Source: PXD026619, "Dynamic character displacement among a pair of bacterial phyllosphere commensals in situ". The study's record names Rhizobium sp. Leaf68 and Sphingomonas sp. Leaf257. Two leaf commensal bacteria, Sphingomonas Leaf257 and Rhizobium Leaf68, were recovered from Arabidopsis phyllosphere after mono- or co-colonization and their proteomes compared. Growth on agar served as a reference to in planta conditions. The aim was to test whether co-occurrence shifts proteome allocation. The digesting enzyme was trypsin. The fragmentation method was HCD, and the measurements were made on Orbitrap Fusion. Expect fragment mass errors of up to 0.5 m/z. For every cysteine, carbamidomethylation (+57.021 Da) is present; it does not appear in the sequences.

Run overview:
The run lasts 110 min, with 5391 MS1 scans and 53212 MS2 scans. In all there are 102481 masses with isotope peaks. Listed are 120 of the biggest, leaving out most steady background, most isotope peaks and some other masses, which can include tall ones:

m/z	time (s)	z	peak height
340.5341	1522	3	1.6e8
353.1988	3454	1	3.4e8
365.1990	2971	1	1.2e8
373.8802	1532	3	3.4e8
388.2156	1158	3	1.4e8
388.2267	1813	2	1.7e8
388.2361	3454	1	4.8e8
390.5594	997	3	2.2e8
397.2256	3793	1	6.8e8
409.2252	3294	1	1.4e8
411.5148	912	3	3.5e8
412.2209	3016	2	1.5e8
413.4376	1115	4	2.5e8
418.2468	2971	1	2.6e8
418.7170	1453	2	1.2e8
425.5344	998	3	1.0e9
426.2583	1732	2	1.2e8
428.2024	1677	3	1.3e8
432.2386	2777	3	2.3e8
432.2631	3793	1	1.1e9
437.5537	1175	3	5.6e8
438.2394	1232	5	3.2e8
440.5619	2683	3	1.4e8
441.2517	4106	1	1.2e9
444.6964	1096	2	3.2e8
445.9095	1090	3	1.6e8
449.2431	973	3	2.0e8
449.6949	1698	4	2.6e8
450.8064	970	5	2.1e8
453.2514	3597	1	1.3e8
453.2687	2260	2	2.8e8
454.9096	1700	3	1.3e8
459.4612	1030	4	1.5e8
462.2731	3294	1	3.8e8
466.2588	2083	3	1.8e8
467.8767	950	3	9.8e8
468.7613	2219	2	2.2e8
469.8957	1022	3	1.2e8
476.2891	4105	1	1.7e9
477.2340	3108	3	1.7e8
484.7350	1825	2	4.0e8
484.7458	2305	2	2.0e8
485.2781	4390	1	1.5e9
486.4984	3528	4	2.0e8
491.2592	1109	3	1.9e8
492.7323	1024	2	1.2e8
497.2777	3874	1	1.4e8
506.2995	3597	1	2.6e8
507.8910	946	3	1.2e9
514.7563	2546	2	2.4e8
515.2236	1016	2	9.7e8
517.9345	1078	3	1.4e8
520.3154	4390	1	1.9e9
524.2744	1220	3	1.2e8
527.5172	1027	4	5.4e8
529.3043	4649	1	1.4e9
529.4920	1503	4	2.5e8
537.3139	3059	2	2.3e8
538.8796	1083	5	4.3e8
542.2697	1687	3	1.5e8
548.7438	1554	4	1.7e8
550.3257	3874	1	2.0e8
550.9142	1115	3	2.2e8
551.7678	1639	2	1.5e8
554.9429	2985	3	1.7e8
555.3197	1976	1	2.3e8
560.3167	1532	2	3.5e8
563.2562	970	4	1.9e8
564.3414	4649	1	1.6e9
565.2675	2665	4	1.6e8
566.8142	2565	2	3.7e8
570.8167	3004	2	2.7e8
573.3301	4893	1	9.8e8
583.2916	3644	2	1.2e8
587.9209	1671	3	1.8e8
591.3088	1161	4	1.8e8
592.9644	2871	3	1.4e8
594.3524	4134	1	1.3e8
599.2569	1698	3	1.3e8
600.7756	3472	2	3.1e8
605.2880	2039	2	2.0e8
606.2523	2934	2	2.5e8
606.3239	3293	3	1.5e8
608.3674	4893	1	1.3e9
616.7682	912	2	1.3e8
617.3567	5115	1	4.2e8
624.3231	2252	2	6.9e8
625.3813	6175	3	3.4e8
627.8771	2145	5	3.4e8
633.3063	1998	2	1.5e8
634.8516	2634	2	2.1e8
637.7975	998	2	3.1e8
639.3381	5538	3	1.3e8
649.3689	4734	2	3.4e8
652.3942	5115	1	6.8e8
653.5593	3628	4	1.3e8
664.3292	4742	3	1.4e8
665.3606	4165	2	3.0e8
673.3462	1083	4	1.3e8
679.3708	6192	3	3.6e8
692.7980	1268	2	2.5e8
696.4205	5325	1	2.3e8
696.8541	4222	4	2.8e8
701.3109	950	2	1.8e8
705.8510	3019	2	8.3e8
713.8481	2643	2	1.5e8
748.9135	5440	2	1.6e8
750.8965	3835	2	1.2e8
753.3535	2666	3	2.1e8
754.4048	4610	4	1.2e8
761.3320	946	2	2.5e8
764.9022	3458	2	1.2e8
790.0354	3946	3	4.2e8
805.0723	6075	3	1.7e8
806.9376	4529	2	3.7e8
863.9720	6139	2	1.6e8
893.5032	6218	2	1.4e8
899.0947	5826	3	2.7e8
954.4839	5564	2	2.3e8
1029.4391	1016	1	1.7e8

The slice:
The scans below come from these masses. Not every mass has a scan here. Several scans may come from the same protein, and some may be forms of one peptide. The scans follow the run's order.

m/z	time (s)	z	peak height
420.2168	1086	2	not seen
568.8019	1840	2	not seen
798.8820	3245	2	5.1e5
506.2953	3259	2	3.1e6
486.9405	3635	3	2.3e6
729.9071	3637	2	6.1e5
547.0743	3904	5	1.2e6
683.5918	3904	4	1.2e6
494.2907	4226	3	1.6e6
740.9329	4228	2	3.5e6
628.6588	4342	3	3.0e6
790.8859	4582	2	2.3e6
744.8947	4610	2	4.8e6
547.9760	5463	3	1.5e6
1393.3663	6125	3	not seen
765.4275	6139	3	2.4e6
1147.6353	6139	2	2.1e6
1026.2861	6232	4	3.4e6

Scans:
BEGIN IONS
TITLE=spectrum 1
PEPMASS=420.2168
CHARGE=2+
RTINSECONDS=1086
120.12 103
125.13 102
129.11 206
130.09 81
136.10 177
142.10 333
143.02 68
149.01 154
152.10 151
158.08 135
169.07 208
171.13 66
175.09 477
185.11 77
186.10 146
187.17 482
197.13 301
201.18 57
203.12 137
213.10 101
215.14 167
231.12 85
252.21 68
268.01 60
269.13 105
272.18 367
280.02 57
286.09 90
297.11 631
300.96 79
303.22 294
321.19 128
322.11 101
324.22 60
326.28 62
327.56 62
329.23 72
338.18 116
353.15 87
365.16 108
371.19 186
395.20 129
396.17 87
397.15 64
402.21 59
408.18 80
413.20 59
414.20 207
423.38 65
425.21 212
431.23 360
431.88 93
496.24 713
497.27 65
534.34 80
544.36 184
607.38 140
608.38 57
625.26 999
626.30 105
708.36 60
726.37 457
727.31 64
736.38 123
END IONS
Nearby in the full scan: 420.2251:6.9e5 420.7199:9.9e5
Top hit: LTEASYR
Probability correct: 0.98
Next best: none found
Assigned peaks:
m/z 625.26: y5
m/z 496.24: y4
m/z 187.17: a2
m/z 175.09: y1
m/z 726.37: y6
m/z 197.13: b2-18
m/z 425.21: y3
m/z 136.10: Imm-Y
m/z 215.14: b2
m/z 158.08: y1-17
m/z 321.19: y2-17
m/z 338.18: y2
m/z 626.30: y5+i
m/z 408.18: y3-17
m/z 497.27: y4+i
m/z 727.31: y6+i
m/z 326.28: b3-18
m/z 708.36: y6-18

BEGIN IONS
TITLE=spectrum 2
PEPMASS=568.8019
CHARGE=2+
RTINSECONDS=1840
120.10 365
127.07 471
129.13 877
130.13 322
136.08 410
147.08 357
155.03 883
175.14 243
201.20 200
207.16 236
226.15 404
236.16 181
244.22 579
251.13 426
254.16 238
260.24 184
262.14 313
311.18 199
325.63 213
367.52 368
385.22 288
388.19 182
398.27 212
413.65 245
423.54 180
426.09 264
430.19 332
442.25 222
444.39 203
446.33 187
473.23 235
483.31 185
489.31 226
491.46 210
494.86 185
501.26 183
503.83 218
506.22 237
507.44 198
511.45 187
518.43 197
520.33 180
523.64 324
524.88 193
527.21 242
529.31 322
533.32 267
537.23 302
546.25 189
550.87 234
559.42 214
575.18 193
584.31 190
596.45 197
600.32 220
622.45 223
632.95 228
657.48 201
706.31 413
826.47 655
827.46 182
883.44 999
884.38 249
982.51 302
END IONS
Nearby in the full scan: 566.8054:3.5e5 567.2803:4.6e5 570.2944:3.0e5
Top hit: GPVGPEAVGEPK
Probability correct: 0.99
Next best: none found
Assigned peaks:
m/z 883.44: y9
m/z 155.03: b2
m/z 129.13: y1-18
m/z 826.47: y8
m/z 244.22: y2
m/z 127.07: a2
m/z 226.15: a3
m/z 147.08: y1
m/z 430.19: y4
m/z 529.31: y5
m/z 982.51: y10
m/z 537.23: b6
m/z 884.38: y9+i
m/z 254.16: b3
m/z 442.25: y9^2
m/z 600.32: y6
m/z 311.18: b4
m/z 827.46: y8+i
m/z 236.16: b3-18

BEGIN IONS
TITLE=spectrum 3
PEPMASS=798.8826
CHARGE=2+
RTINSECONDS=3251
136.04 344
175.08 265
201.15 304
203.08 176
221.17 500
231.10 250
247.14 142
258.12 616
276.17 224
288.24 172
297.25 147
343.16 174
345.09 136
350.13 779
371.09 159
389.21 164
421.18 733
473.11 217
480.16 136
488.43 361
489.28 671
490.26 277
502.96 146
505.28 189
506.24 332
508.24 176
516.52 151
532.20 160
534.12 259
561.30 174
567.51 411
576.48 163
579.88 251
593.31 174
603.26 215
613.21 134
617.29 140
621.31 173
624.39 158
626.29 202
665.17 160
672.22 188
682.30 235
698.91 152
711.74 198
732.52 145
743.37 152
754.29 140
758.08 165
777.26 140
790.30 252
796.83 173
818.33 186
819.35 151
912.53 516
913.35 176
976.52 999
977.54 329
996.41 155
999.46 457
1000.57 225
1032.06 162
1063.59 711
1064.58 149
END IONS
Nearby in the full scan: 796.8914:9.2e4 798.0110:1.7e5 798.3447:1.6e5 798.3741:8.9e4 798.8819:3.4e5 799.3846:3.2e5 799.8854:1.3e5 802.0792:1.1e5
Top hit: YGEALSPM[Oxidation]DEVLTR
Probability correct: 0.99
Next best: none found
Assigned peaks:
m/z 976.52: y8
m/z 350.13: b3
m/z 421.18: b4
m/z 1063.59: y9
m/z 258.12: y2-18
m/z 221.17: b2
m/z 488.43: y4
m/z 506.24: a5
m/z 977.54: y8+i
m/z 175.08: y1
m/z 534.12: b5
m/z 276.17: y2
m/z 603.26: b6-18
m/z 203.08: b2-18
m/z 593.31: a6
m/z 621.31: b6
m/z 389.21: y3
m/z 624.39: y11^2
m/z 1064.58: y9+i
m/z 732.52: y6
m/z 617.29: y5

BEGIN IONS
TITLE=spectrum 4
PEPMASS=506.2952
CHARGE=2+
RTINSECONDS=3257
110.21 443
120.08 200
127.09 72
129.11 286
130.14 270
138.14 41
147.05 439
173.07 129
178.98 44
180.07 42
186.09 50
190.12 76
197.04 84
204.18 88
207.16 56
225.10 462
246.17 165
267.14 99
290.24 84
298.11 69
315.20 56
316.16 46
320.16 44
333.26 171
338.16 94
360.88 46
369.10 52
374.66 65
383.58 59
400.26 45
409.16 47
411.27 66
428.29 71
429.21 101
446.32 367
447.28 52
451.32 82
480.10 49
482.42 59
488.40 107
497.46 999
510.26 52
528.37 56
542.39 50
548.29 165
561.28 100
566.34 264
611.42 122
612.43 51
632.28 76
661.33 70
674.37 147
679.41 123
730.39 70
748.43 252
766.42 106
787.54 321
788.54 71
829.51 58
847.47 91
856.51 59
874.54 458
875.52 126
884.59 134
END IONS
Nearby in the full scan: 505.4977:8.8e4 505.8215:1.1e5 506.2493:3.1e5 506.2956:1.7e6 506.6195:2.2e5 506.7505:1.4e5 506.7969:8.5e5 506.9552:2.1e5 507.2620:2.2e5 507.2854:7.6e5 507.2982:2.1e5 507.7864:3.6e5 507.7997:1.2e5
Top hit: HSLIDLSVK
Probability correct: 0.99
Next best: none found
Assigned peaks:
m/z 497.46: precursor-18^2
m/z 225.10: b2
m/z 874.54: y8
m/z 147.05: y1
m/z 446.32: y4
m/z 787.54: y7
m/z 129.11: y1-18
m/z 566.34: b5
m/z 748.43: b7-18
m/z 333.26: y3
m/z 548.29: b5-18
m/z 246.17: y2
m/z 674.37: y6
m/z 875.52: y8+i
m/z 679.41: b6
m/z 766.42: b7
m/z 561.28: y5
m/z 338.16: b3
m/z 847.47: b8-18
m/z 197.04: a2
m/z 451.32: b4
m/z 428.29: y4-18
m/z 788.54: y7+i
m/z 661.33: b6-18
m/z 856.51: y8-18
m/z 315.20: y3-18
m/z 207.16: b2-18
m/z 447.28: y4+i
m/z 320.16: b3-18

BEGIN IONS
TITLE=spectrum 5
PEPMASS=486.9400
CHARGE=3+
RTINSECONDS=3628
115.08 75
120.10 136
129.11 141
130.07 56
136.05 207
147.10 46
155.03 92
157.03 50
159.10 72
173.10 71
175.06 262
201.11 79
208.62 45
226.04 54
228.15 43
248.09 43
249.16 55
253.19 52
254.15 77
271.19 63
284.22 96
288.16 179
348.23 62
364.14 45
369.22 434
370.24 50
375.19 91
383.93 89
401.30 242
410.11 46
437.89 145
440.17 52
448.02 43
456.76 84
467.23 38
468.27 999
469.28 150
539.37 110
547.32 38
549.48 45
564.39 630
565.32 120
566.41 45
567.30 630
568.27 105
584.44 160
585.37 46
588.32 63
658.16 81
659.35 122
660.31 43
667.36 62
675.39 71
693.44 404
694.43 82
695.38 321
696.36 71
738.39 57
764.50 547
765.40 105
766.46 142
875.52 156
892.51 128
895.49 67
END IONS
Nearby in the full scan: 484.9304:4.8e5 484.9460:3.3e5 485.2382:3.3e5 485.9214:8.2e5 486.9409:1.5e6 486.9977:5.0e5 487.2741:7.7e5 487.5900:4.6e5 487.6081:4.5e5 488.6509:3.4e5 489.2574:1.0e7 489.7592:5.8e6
Top hit: RPDVVQAEYLLR
Probability correct: 0.99
Next best: none found
Assigned peaks:
m/z 468.27: b4
m/z 564.39: y4
m/z 567.30: b5
m/z 764.50: y6
m/z 369.22: b3
m/z 693.44: y5
m/z 695.38: b6
m/z 175.06: y1
m/z 401.30: y3
m/z 136.05: Imm-Y
m/z 288.16: y2
m/z 875.52: y7-17
m/z 469.28: b4+i
m/z 437.89: y7-18^2
m/z 766.46: b7
m/z 129.11: a1
m/z 892.51: y7
m/z 565.32: y4+i
m/z 539.37: a5
m/z 568.27: b5+i
m/z 765.40: y6+i
m/z 284.22: b5^2
m/z 375.19: b7-17^2 or b7-18^2
m/z 383.93: b7^2
m/z 694.43: y5+i
m/z 254.15: b2
m/z 675.39: y5-18
m/z 696.36: b6+i
m/z 895.49: b8
m/z 271.19: y2-17
m/z 348.23: b6^2
m/z 370.24: b3+i
m/z 547.32: y4-17

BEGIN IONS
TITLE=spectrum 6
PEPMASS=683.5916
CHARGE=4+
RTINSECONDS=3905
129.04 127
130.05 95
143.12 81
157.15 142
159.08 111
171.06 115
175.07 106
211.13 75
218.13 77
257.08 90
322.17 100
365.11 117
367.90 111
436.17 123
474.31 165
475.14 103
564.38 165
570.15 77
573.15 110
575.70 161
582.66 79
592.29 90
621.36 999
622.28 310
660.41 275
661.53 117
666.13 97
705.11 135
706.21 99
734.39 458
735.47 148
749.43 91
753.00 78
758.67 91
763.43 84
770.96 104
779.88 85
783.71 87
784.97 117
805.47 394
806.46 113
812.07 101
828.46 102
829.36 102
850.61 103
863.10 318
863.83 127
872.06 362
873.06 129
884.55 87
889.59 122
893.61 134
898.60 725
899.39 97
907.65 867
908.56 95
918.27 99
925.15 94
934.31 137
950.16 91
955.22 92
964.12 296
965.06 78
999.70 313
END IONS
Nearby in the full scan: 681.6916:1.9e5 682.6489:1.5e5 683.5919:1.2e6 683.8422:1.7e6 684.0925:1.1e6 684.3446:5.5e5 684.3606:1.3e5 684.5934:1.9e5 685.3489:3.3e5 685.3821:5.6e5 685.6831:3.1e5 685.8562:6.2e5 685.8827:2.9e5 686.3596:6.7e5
Top hit: VQGDLHIDGHHTTEDSALAIGQAFAK
Probability correct: 0.99
Next best: none found
Assigned peaks:
m/z 621.36: y6
m/z 907.65: b17^2
m/z 898.60: b17-18^2 or y17^2
m/z 734.39: y7
m/z 805.47: y8
m/z 872.06: b16^2
m/z 999.70: b19^2
m/z 622.28: y6+i
m/z 964.12: b18^2
m/z 564.38: y5
m/z 735.47: y7+i
m/z 436.17: y4
m/z 365.11: y3
m/z 806.46: y8+i
m/z 367.90: y7^2
m/z 770.96: b14^2
m/z 828.46: b15^2
m/z 257.08: a3 or b5^2
m/z 763.43: b7
m/z 753.00: y15-18^2
m/z 218.13: y2
m/z 211.13: b2-17

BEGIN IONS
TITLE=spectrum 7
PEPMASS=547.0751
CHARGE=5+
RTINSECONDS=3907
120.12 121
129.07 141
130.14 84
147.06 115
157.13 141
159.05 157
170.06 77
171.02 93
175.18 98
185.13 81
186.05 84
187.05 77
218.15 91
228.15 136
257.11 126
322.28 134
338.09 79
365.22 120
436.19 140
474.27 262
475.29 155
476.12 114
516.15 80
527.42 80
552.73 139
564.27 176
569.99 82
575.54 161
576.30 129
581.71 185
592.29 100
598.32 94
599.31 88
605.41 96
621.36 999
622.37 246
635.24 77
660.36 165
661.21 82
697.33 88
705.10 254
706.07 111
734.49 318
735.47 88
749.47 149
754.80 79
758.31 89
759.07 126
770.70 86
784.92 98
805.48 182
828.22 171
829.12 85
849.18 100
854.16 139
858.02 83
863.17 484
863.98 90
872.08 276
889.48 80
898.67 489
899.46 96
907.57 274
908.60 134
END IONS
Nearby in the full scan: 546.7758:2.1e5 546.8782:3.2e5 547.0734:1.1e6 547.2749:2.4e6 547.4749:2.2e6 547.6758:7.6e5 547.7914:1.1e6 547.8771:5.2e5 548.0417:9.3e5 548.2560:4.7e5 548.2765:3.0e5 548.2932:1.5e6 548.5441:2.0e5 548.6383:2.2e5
The same neutral mass as scan 6, at another charge and at about the same time. Recurring here: scan 6's b17^2, y2, y3, y4, y5, y6, y7 and y8.
Top hit: VQGDLHIDGHHTTEDSALAIGQAFAK
Probability correct: 0.99
Next best: none found
Assigned peaks:
m/z 621.36: y6
m/z 898.67: y17^2 or b17-18^2
m/z 734.49: y7
m/z 872.08: b16^2
m/z 907.57: b17^2
m/z 622.37: y6+i
m/z 805.48: y8
m/z 564.27: y5
m/z 129.07: y1-18
m/z 436.19: y4
m/z 228.15: b2
m/z 257.11: a3 or b5^2
m/z 120.12: Imm-F
m/z 365.22: y3
m/z 147.06: y1
m/z 605.41: b11^2 or b17^3
m/z 218.15: y2
m/z 735.47: y7+i

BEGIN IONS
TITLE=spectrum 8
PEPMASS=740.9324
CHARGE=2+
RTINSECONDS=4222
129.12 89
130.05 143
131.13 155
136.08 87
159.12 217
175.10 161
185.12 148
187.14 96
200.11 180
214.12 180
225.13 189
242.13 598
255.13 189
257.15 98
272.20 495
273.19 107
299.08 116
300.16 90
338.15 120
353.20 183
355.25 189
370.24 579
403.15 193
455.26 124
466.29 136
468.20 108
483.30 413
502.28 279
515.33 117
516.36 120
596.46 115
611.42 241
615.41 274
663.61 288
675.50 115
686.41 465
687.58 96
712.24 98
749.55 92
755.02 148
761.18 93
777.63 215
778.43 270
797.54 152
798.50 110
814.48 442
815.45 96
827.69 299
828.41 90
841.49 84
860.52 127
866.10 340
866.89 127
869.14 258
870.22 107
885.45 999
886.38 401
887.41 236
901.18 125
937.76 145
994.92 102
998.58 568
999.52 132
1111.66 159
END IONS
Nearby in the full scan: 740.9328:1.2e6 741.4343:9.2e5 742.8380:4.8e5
Top hit: LQQLIVQALANNR
Probability correct: 0.85
Next best: other - 0.15
Assigned peaks:
m/z 885.45: y8
m/z 242.13: b2
m/z 370.24: b3
m/z 998.58: y9
m/z 483.30: b4
m/z 886.38: y8+i
m/z 403.15: y3
m/z 225.13: b2-17
m/z 353.20: b3-17
m/z 214.12: a2
m/z 175.10: y1
m/z 1111.66: y10
m/z 466.29: b4-17
m/z 999.52: y9+i
m/z 455.26: a4
m/z 596.46: b5

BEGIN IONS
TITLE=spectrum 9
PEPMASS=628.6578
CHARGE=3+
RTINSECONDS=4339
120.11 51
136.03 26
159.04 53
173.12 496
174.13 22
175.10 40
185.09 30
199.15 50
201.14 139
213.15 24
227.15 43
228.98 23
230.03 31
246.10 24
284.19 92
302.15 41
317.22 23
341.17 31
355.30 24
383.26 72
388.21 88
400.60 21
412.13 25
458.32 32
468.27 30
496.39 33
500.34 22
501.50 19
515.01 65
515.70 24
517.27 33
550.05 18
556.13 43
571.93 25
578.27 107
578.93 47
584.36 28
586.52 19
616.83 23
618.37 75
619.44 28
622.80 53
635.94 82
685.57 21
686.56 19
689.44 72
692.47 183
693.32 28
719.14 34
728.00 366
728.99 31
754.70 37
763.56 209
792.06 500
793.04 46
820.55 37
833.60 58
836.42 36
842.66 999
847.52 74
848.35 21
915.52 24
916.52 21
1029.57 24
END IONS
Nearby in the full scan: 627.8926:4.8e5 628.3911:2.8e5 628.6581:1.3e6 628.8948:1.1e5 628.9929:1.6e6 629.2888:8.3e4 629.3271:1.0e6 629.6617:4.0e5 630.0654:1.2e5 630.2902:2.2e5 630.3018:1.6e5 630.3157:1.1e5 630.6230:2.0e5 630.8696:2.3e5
Top hit: SLTGAALDRYFATEAAAR
Probability correct: 0.99
Next best: none found
Assigned peaks:
m/z 842.66: y16^2
m/z 792.06: y15^2
m/z 173.12: a2
m/z 728.00: y13^2
m/z 763.56: y14^2
m/z 692.47: y12^2
m/z 201.14: b2
m/z 578.27: y10^2
m/z 284.19: b3-18
m/z 388.21: y4
m/z 635.94: y11^2
m/z 618.37: y6
m/z 689.44: y7
m/z 120.11: Imm-F
m/z 302.15: b3
m/z 175.10: y1
m/z 836.42: y8
m/z 517.27: y5
m/z 341.17: b4-18
m/z 619.44: y6+i
m/z 136.03: Imm-Y
m/z 246.10: y2
m/z 317.22: y3

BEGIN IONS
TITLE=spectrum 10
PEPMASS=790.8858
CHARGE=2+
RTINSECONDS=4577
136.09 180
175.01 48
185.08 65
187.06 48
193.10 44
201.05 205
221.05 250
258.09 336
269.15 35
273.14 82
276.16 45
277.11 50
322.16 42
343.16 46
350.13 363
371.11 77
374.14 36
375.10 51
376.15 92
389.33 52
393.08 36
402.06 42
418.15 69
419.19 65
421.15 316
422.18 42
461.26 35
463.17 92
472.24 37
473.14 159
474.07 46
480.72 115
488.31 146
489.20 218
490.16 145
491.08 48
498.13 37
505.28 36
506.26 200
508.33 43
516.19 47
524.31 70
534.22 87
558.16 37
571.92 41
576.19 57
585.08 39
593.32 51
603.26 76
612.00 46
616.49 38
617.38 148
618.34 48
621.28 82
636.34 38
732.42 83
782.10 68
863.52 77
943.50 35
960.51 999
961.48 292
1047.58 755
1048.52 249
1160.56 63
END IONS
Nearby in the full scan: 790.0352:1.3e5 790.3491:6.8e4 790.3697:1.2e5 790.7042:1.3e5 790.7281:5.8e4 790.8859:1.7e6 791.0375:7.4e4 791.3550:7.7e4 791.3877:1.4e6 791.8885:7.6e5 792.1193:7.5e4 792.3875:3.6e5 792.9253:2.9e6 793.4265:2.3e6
Compared with scan 3, this peptide measures about 15.99 Da lighter. Shared peaks include that scan's b5, b6, y1, y2, y3, y4, y5 and y6. Shifted by that mass, divided by the ion's charge: scan 3's y8 to 960.51, y9 to 1047.58, y11^2 to 616.49.
Top hit: YGEALSPMDEVLTR
Probability correct: 0.99
Next best: none found
Assigned peaks:
m/z 960.51: y8
m/z 1047.58: y9
m/z 350.13: b3
m/z 258.09: y2-18
m/z 421.15: b4
m/z 961.48: y8+i
m/z 221.05: b2
m/z 1048.52: y9+i
m/z 506.26: a5
m/z 617.38: y5
m/z 488.31: y4
m/z 480.72: y8^2
m/z 534.22: b5
m/z 732.42: y6
m/z 621.28: b6
m/z 863.52: y7
m/z 603.26: b6-18
m/z 524.31: y9^2
m/z 1160.56: y10
m/z 389.33: y3
m/z 593.32: a6
m/z 618.34: y5+i
m/z 175.01: y1
m/z 516.19: b5-18
m/z 276.16: y2
m/z 193.10: a2
m/z 422.18: b4+i
m/z 322.16: a3
m/z 616.49: y11^2
m/z 393.08: a4
m/z 943.50: y8-17

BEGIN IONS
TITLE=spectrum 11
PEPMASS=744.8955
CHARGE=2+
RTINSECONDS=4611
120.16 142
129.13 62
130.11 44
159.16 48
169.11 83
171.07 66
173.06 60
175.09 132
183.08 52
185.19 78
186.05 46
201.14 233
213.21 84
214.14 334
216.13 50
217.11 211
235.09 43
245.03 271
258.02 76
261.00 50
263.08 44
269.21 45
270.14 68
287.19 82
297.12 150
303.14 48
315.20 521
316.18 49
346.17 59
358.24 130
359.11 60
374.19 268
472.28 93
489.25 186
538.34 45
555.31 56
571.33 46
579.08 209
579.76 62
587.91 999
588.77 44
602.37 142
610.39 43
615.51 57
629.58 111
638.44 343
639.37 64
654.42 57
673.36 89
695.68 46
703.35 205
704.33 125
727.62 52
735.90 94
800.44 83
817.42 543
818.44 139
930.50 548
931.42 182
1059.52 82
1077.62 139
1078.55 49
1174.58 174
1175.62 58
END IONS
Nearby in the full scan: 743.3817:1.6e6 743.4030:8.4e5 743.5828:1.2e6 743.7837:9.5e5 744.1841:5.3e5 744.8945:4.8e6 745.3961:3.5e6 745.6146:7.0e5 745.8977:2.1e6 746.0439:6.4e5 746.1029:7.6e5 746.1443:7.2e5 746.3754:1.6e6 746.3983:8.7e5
Top hit: GGVTPFLNTLDAQR
Probability correct: 0.99
Next best: none found
Assigned peaks:
m/z 587.91: y10^2
m/z 930.50: y8
m/z 817.42: y7
m/z 315.20: b4
m/z 638.44: y11^2
m/z 214.14: b3
m/z 374.19: y3
m/z 703.35: y6
m/z 489.25: y4
m/z 931.42: y8+i
m/z 1174.58: y10
m/z 297.12: b4-18
m/z 602.37: y5
m/z 120.16: Imm-F
m/z 818.44: y7+i
m/z 1077.62: y9
m/z 175.09: y1
m/z 629.58: y11-18^2
m/z 735.90: precursor-18^2
m/z 472.28: y4-17
m/z 800.44: y7-17
m/z 1059.52: y9-18
m/z 287.19: a4
m/z 1175.62: y10+i
m/z 654.42: b7-18
m/z 1078.55: y9+i
m/z 303.14: y2

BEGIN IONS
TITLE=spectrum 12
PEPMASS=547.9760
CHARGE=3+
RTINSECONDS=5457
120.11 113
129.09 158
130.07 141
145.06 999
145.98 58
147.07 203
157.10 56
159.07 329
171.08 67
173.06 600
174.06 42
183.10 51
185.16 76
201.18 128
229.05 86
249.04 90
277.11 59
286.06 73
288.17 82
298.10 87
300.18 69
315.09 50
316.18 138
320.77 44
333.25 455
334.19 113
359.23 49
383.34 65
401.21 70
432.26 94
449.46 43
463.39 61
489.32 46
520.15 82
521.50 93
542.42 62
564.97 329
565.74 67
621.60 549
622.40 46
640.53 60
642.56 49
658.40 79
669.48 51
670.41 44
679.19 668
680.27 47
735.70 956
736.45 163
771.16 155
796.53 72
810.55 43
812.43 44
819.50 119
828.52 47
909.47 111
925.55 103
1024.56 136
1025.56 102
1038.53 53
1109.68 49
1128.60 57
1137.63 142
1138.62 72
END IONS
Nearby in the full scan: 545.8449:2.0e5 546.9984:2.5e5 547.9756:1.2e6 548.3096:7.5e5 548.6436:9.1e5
Top hit: TALDISGRPWLVWK
Probability correct: 0.99
Next best: none found
Assigned peaks:
m/z 145.06: a2
m/z 735.70: y12^2
m/z 679.19: y11^2
m/z 173.06: b2
m/z 621.60: y10^2
m/z 333.25: y2
m/z 159.07: Imm-W
m/z 564.97: y9^2
m/z 147.07: y1
m/z 129.09: y1-18
m/z 771.16: y13^2
m/z 316.18: y2-17
m/z 1024.56: y8-17
m/z 201.18: b4^2
m/z 1025.56: y8-17+i
m/z 432.26: y3
m/z 521.50: y8^2
m/z 658.40: b7
m/z 286.06: b3
m/z 401.21: b4
m/z 1128.60: y9
m/z 315.09: y2-18
m/z 828.52: y6
m/z 320.77: b7-18^2
m/z 810.55: y6-18

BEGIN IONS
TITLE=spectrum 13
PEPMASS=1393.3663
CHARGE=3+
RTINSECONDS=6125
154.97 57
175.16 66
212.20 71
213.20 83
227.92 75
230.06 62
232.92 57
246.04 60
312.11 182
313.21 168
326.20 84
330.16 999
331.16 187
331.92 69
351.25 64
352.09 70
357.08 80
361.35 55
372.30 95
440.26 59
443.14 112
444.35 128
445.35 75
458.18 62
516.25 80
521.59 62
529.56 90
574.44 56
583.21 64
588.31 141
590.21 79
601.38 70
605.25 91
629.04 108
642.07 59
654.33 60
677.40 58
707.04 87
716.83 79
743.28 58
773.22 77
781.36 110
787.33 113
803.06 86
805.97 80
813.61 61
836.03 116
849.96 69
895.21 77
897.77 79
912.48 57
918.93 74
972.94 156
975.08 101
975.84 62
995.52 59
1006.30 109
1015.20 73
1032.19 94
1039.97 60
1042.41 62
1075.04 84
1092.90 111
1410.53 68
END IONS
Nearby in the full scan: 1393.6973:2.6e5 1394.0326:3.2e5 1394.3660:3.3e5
Top hit: unassigned

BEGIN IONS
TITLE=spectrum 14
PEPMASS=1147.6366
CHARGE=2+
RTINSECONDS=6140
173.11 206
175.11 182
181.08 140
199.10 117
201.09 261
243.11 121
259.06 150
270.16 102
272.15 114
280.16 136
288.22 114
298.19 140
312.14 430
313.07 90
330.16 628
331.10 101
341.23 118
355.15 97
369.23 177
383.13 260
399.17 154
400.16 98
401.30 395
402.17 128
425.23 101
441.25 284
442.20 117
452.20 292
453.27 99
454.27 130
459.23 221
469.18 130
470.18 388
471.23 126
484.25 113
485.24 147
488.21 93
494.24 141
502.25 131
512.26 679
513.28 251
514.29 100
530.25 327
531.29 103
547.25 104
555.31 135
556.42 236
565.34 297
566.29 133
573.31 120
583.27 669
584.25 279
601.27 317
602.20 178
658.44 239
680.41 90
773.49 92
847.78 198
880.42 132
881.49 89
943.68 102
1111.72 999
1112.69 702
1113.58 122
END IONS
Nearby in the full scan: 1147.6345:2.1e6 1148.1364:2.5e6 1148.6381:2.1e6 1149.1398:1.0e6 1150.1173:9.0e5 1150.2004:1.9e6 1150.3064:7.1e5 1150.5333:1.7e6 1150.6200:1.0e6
Top hit: SIEEAAPTVATLPAGLDSGILLR
Probability correct: 0.99
Next best: none found
Assigned peaks:
m/z 1111.72: y11
m/z 1112.69: y11+i
m/z 512.26: b5-18
m/z 583.27: b6-18
m/z 330.16: b3
m/z 312.14: b3-18
m/z 401.30: y3
m/z 530.25: b5
m/z 601.27: b6
m/z 441.25: b4-18
m/z 584.25: b6-18+i
m/z 201.09: b2
m/z 513.28: b5-18+i
m/z 658.44: y6
m/z 556.42: y11^2
m/z 459.23: b4
m/z 173.11: a2
m/z 175.11: y1
m/z 880.42: b9-18
m/z 502.25: a5
m/z 402.17: y3+i
m/z 573.31: a6
m/z 442.20: b4-18+i
m/z 288.22: y2
m/z 531.29: b5+i
m/z 943.68: y9
m/z 270.16: y2-18
m/z 773.49: y7
m/z 680.41: b7-18
m/z 881.49: b9-18+i

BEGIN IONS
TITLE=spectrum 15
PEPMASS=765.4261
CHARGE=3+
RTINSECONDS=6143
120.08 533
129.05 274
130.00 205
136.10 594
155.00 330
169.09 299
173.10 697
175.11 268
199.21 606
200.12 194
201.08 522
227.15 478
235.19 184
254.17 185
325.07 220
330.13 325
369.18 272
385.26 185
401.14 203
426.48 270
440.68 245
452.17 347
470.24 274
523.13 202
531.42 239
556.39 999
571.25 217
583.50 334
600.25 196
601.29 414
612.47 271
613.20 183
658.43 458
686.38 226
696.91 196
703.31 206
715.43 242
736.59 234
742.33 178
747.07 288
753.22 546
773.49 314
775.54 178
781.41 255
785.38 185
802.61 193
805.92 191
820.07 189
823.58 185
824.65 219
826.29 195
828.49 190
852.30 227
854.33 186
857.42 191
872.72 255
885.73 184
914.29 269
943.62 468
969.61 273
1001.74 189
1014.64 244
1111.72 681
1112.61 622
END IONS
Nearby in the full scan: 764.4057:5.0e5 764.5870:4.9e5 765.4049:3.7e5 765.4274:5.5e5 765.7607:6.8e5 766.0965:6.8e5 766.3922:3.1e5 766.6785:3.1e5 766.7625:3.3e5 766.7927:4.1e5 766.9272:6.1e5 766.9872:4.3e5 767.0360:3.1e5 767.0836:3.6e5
The same neutral mass as scan 14, in a different charge state and at about the same time. Recurring here: that scan's b3, b6, y1, y6, y7, y9, y11 and y11^2.
Top hit: SIEEAAPTVATLPAGLDSGILLR
Probability correct: 0.99
Next best: none found
Assigned peaks:
m/z 556.39: y11^2
m/z 173.10: a2
m/z 1111.72: y11
m/z 201.08: b2
m/z 943.62: y9
m/z 658.43: y6
m/z 601.29: b6
m/z 583.50: b12-18^2
m/z 330.13: b3
m/z 773.49: y7
m/z 969.61: b10
m/z 175.11: y1
m/z 781.41: b8-18
m/z 1014.64: y10
m/z 613.20: y12^2

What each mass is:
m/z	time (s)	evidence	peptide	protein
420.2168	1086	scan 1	LTEASYR	Efflux transporter outer membrane subunit (A0ABU5LTT4)
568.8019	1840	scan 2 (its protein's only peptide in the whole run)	GPVGPEAVGEPK	Uncharacterized protein (A0A7Y7QV04) (rests on one peptide)
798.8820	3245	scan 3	YGEALSPM[Oxidation]DEVLTR	hisB
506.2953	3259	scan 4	HSLIDLSVK	a variant or close relative of hisB
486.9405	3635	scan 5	RPDVVQAEYLLR	Efflux transporter outer membrane subunit (A0ABU5LTT4)
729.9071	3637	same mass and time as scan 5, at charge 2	RPDVVQAEYLLR	Efflux transporter outer membrane subunit (A0ABU5LTT4)
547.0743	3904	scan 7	VQGDLHIDGHHTTEDSALAIGQAFAK	hisB
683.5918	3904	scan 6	VQGDLHIDGHHTTEDSALAIGQAFAK	hisB
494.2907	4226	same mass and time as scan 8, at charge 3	LQQLIVQALANNR	Efflux transporter outer membrane subunit (A0ABU5LTT4)
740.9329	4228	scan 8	LQQLIVQALANNR	Efflux transporter outer membrane subunit (A0ABU5LTT4)
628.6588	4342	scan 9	SLTGAALDRYFATEAAAR	a variant or close relative of Efflux transporter outer membrane subunit (A0ABU5LTT4)
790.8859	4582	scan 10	YGEALSPMDEVLTR	hisB
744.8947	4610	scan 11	GGVTPFLNTLDAQR	Efflux transporter outer membrane subunit (A0ABU5LTT4)
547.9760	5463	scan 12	TALDISGRPWLVWK	hisB
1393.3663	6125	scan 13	unlabelled	-
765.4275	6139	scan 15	SIEEAAPTVATLPAGLDSGILLR	Efflux transporter outer membrane subunit (A0ABU5LTT4)
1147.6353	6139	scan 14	SIEEAAPTVATLPAGLDSGILLR	Efflux transporter outer membrane subunit (A0ABU5LTT4)
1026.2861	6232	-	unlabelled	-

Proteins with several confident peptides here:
- Scans 1, 5, 8, 9, 11, 14 and 15: 6 peptides of Efflux transporter outer membrane subunit (N4G62_15070, A0ABU5LTT4, Sphingomonas sanguinis) or of its close relatives.
- Scans 3, 4, 6, 7, 10 and 12: 4 peptides of Imidazoleglycerol-phosphate dehydratase (hisB, A0A7Y7QT02, Sphingomonas sanguinis) or of its close relatives.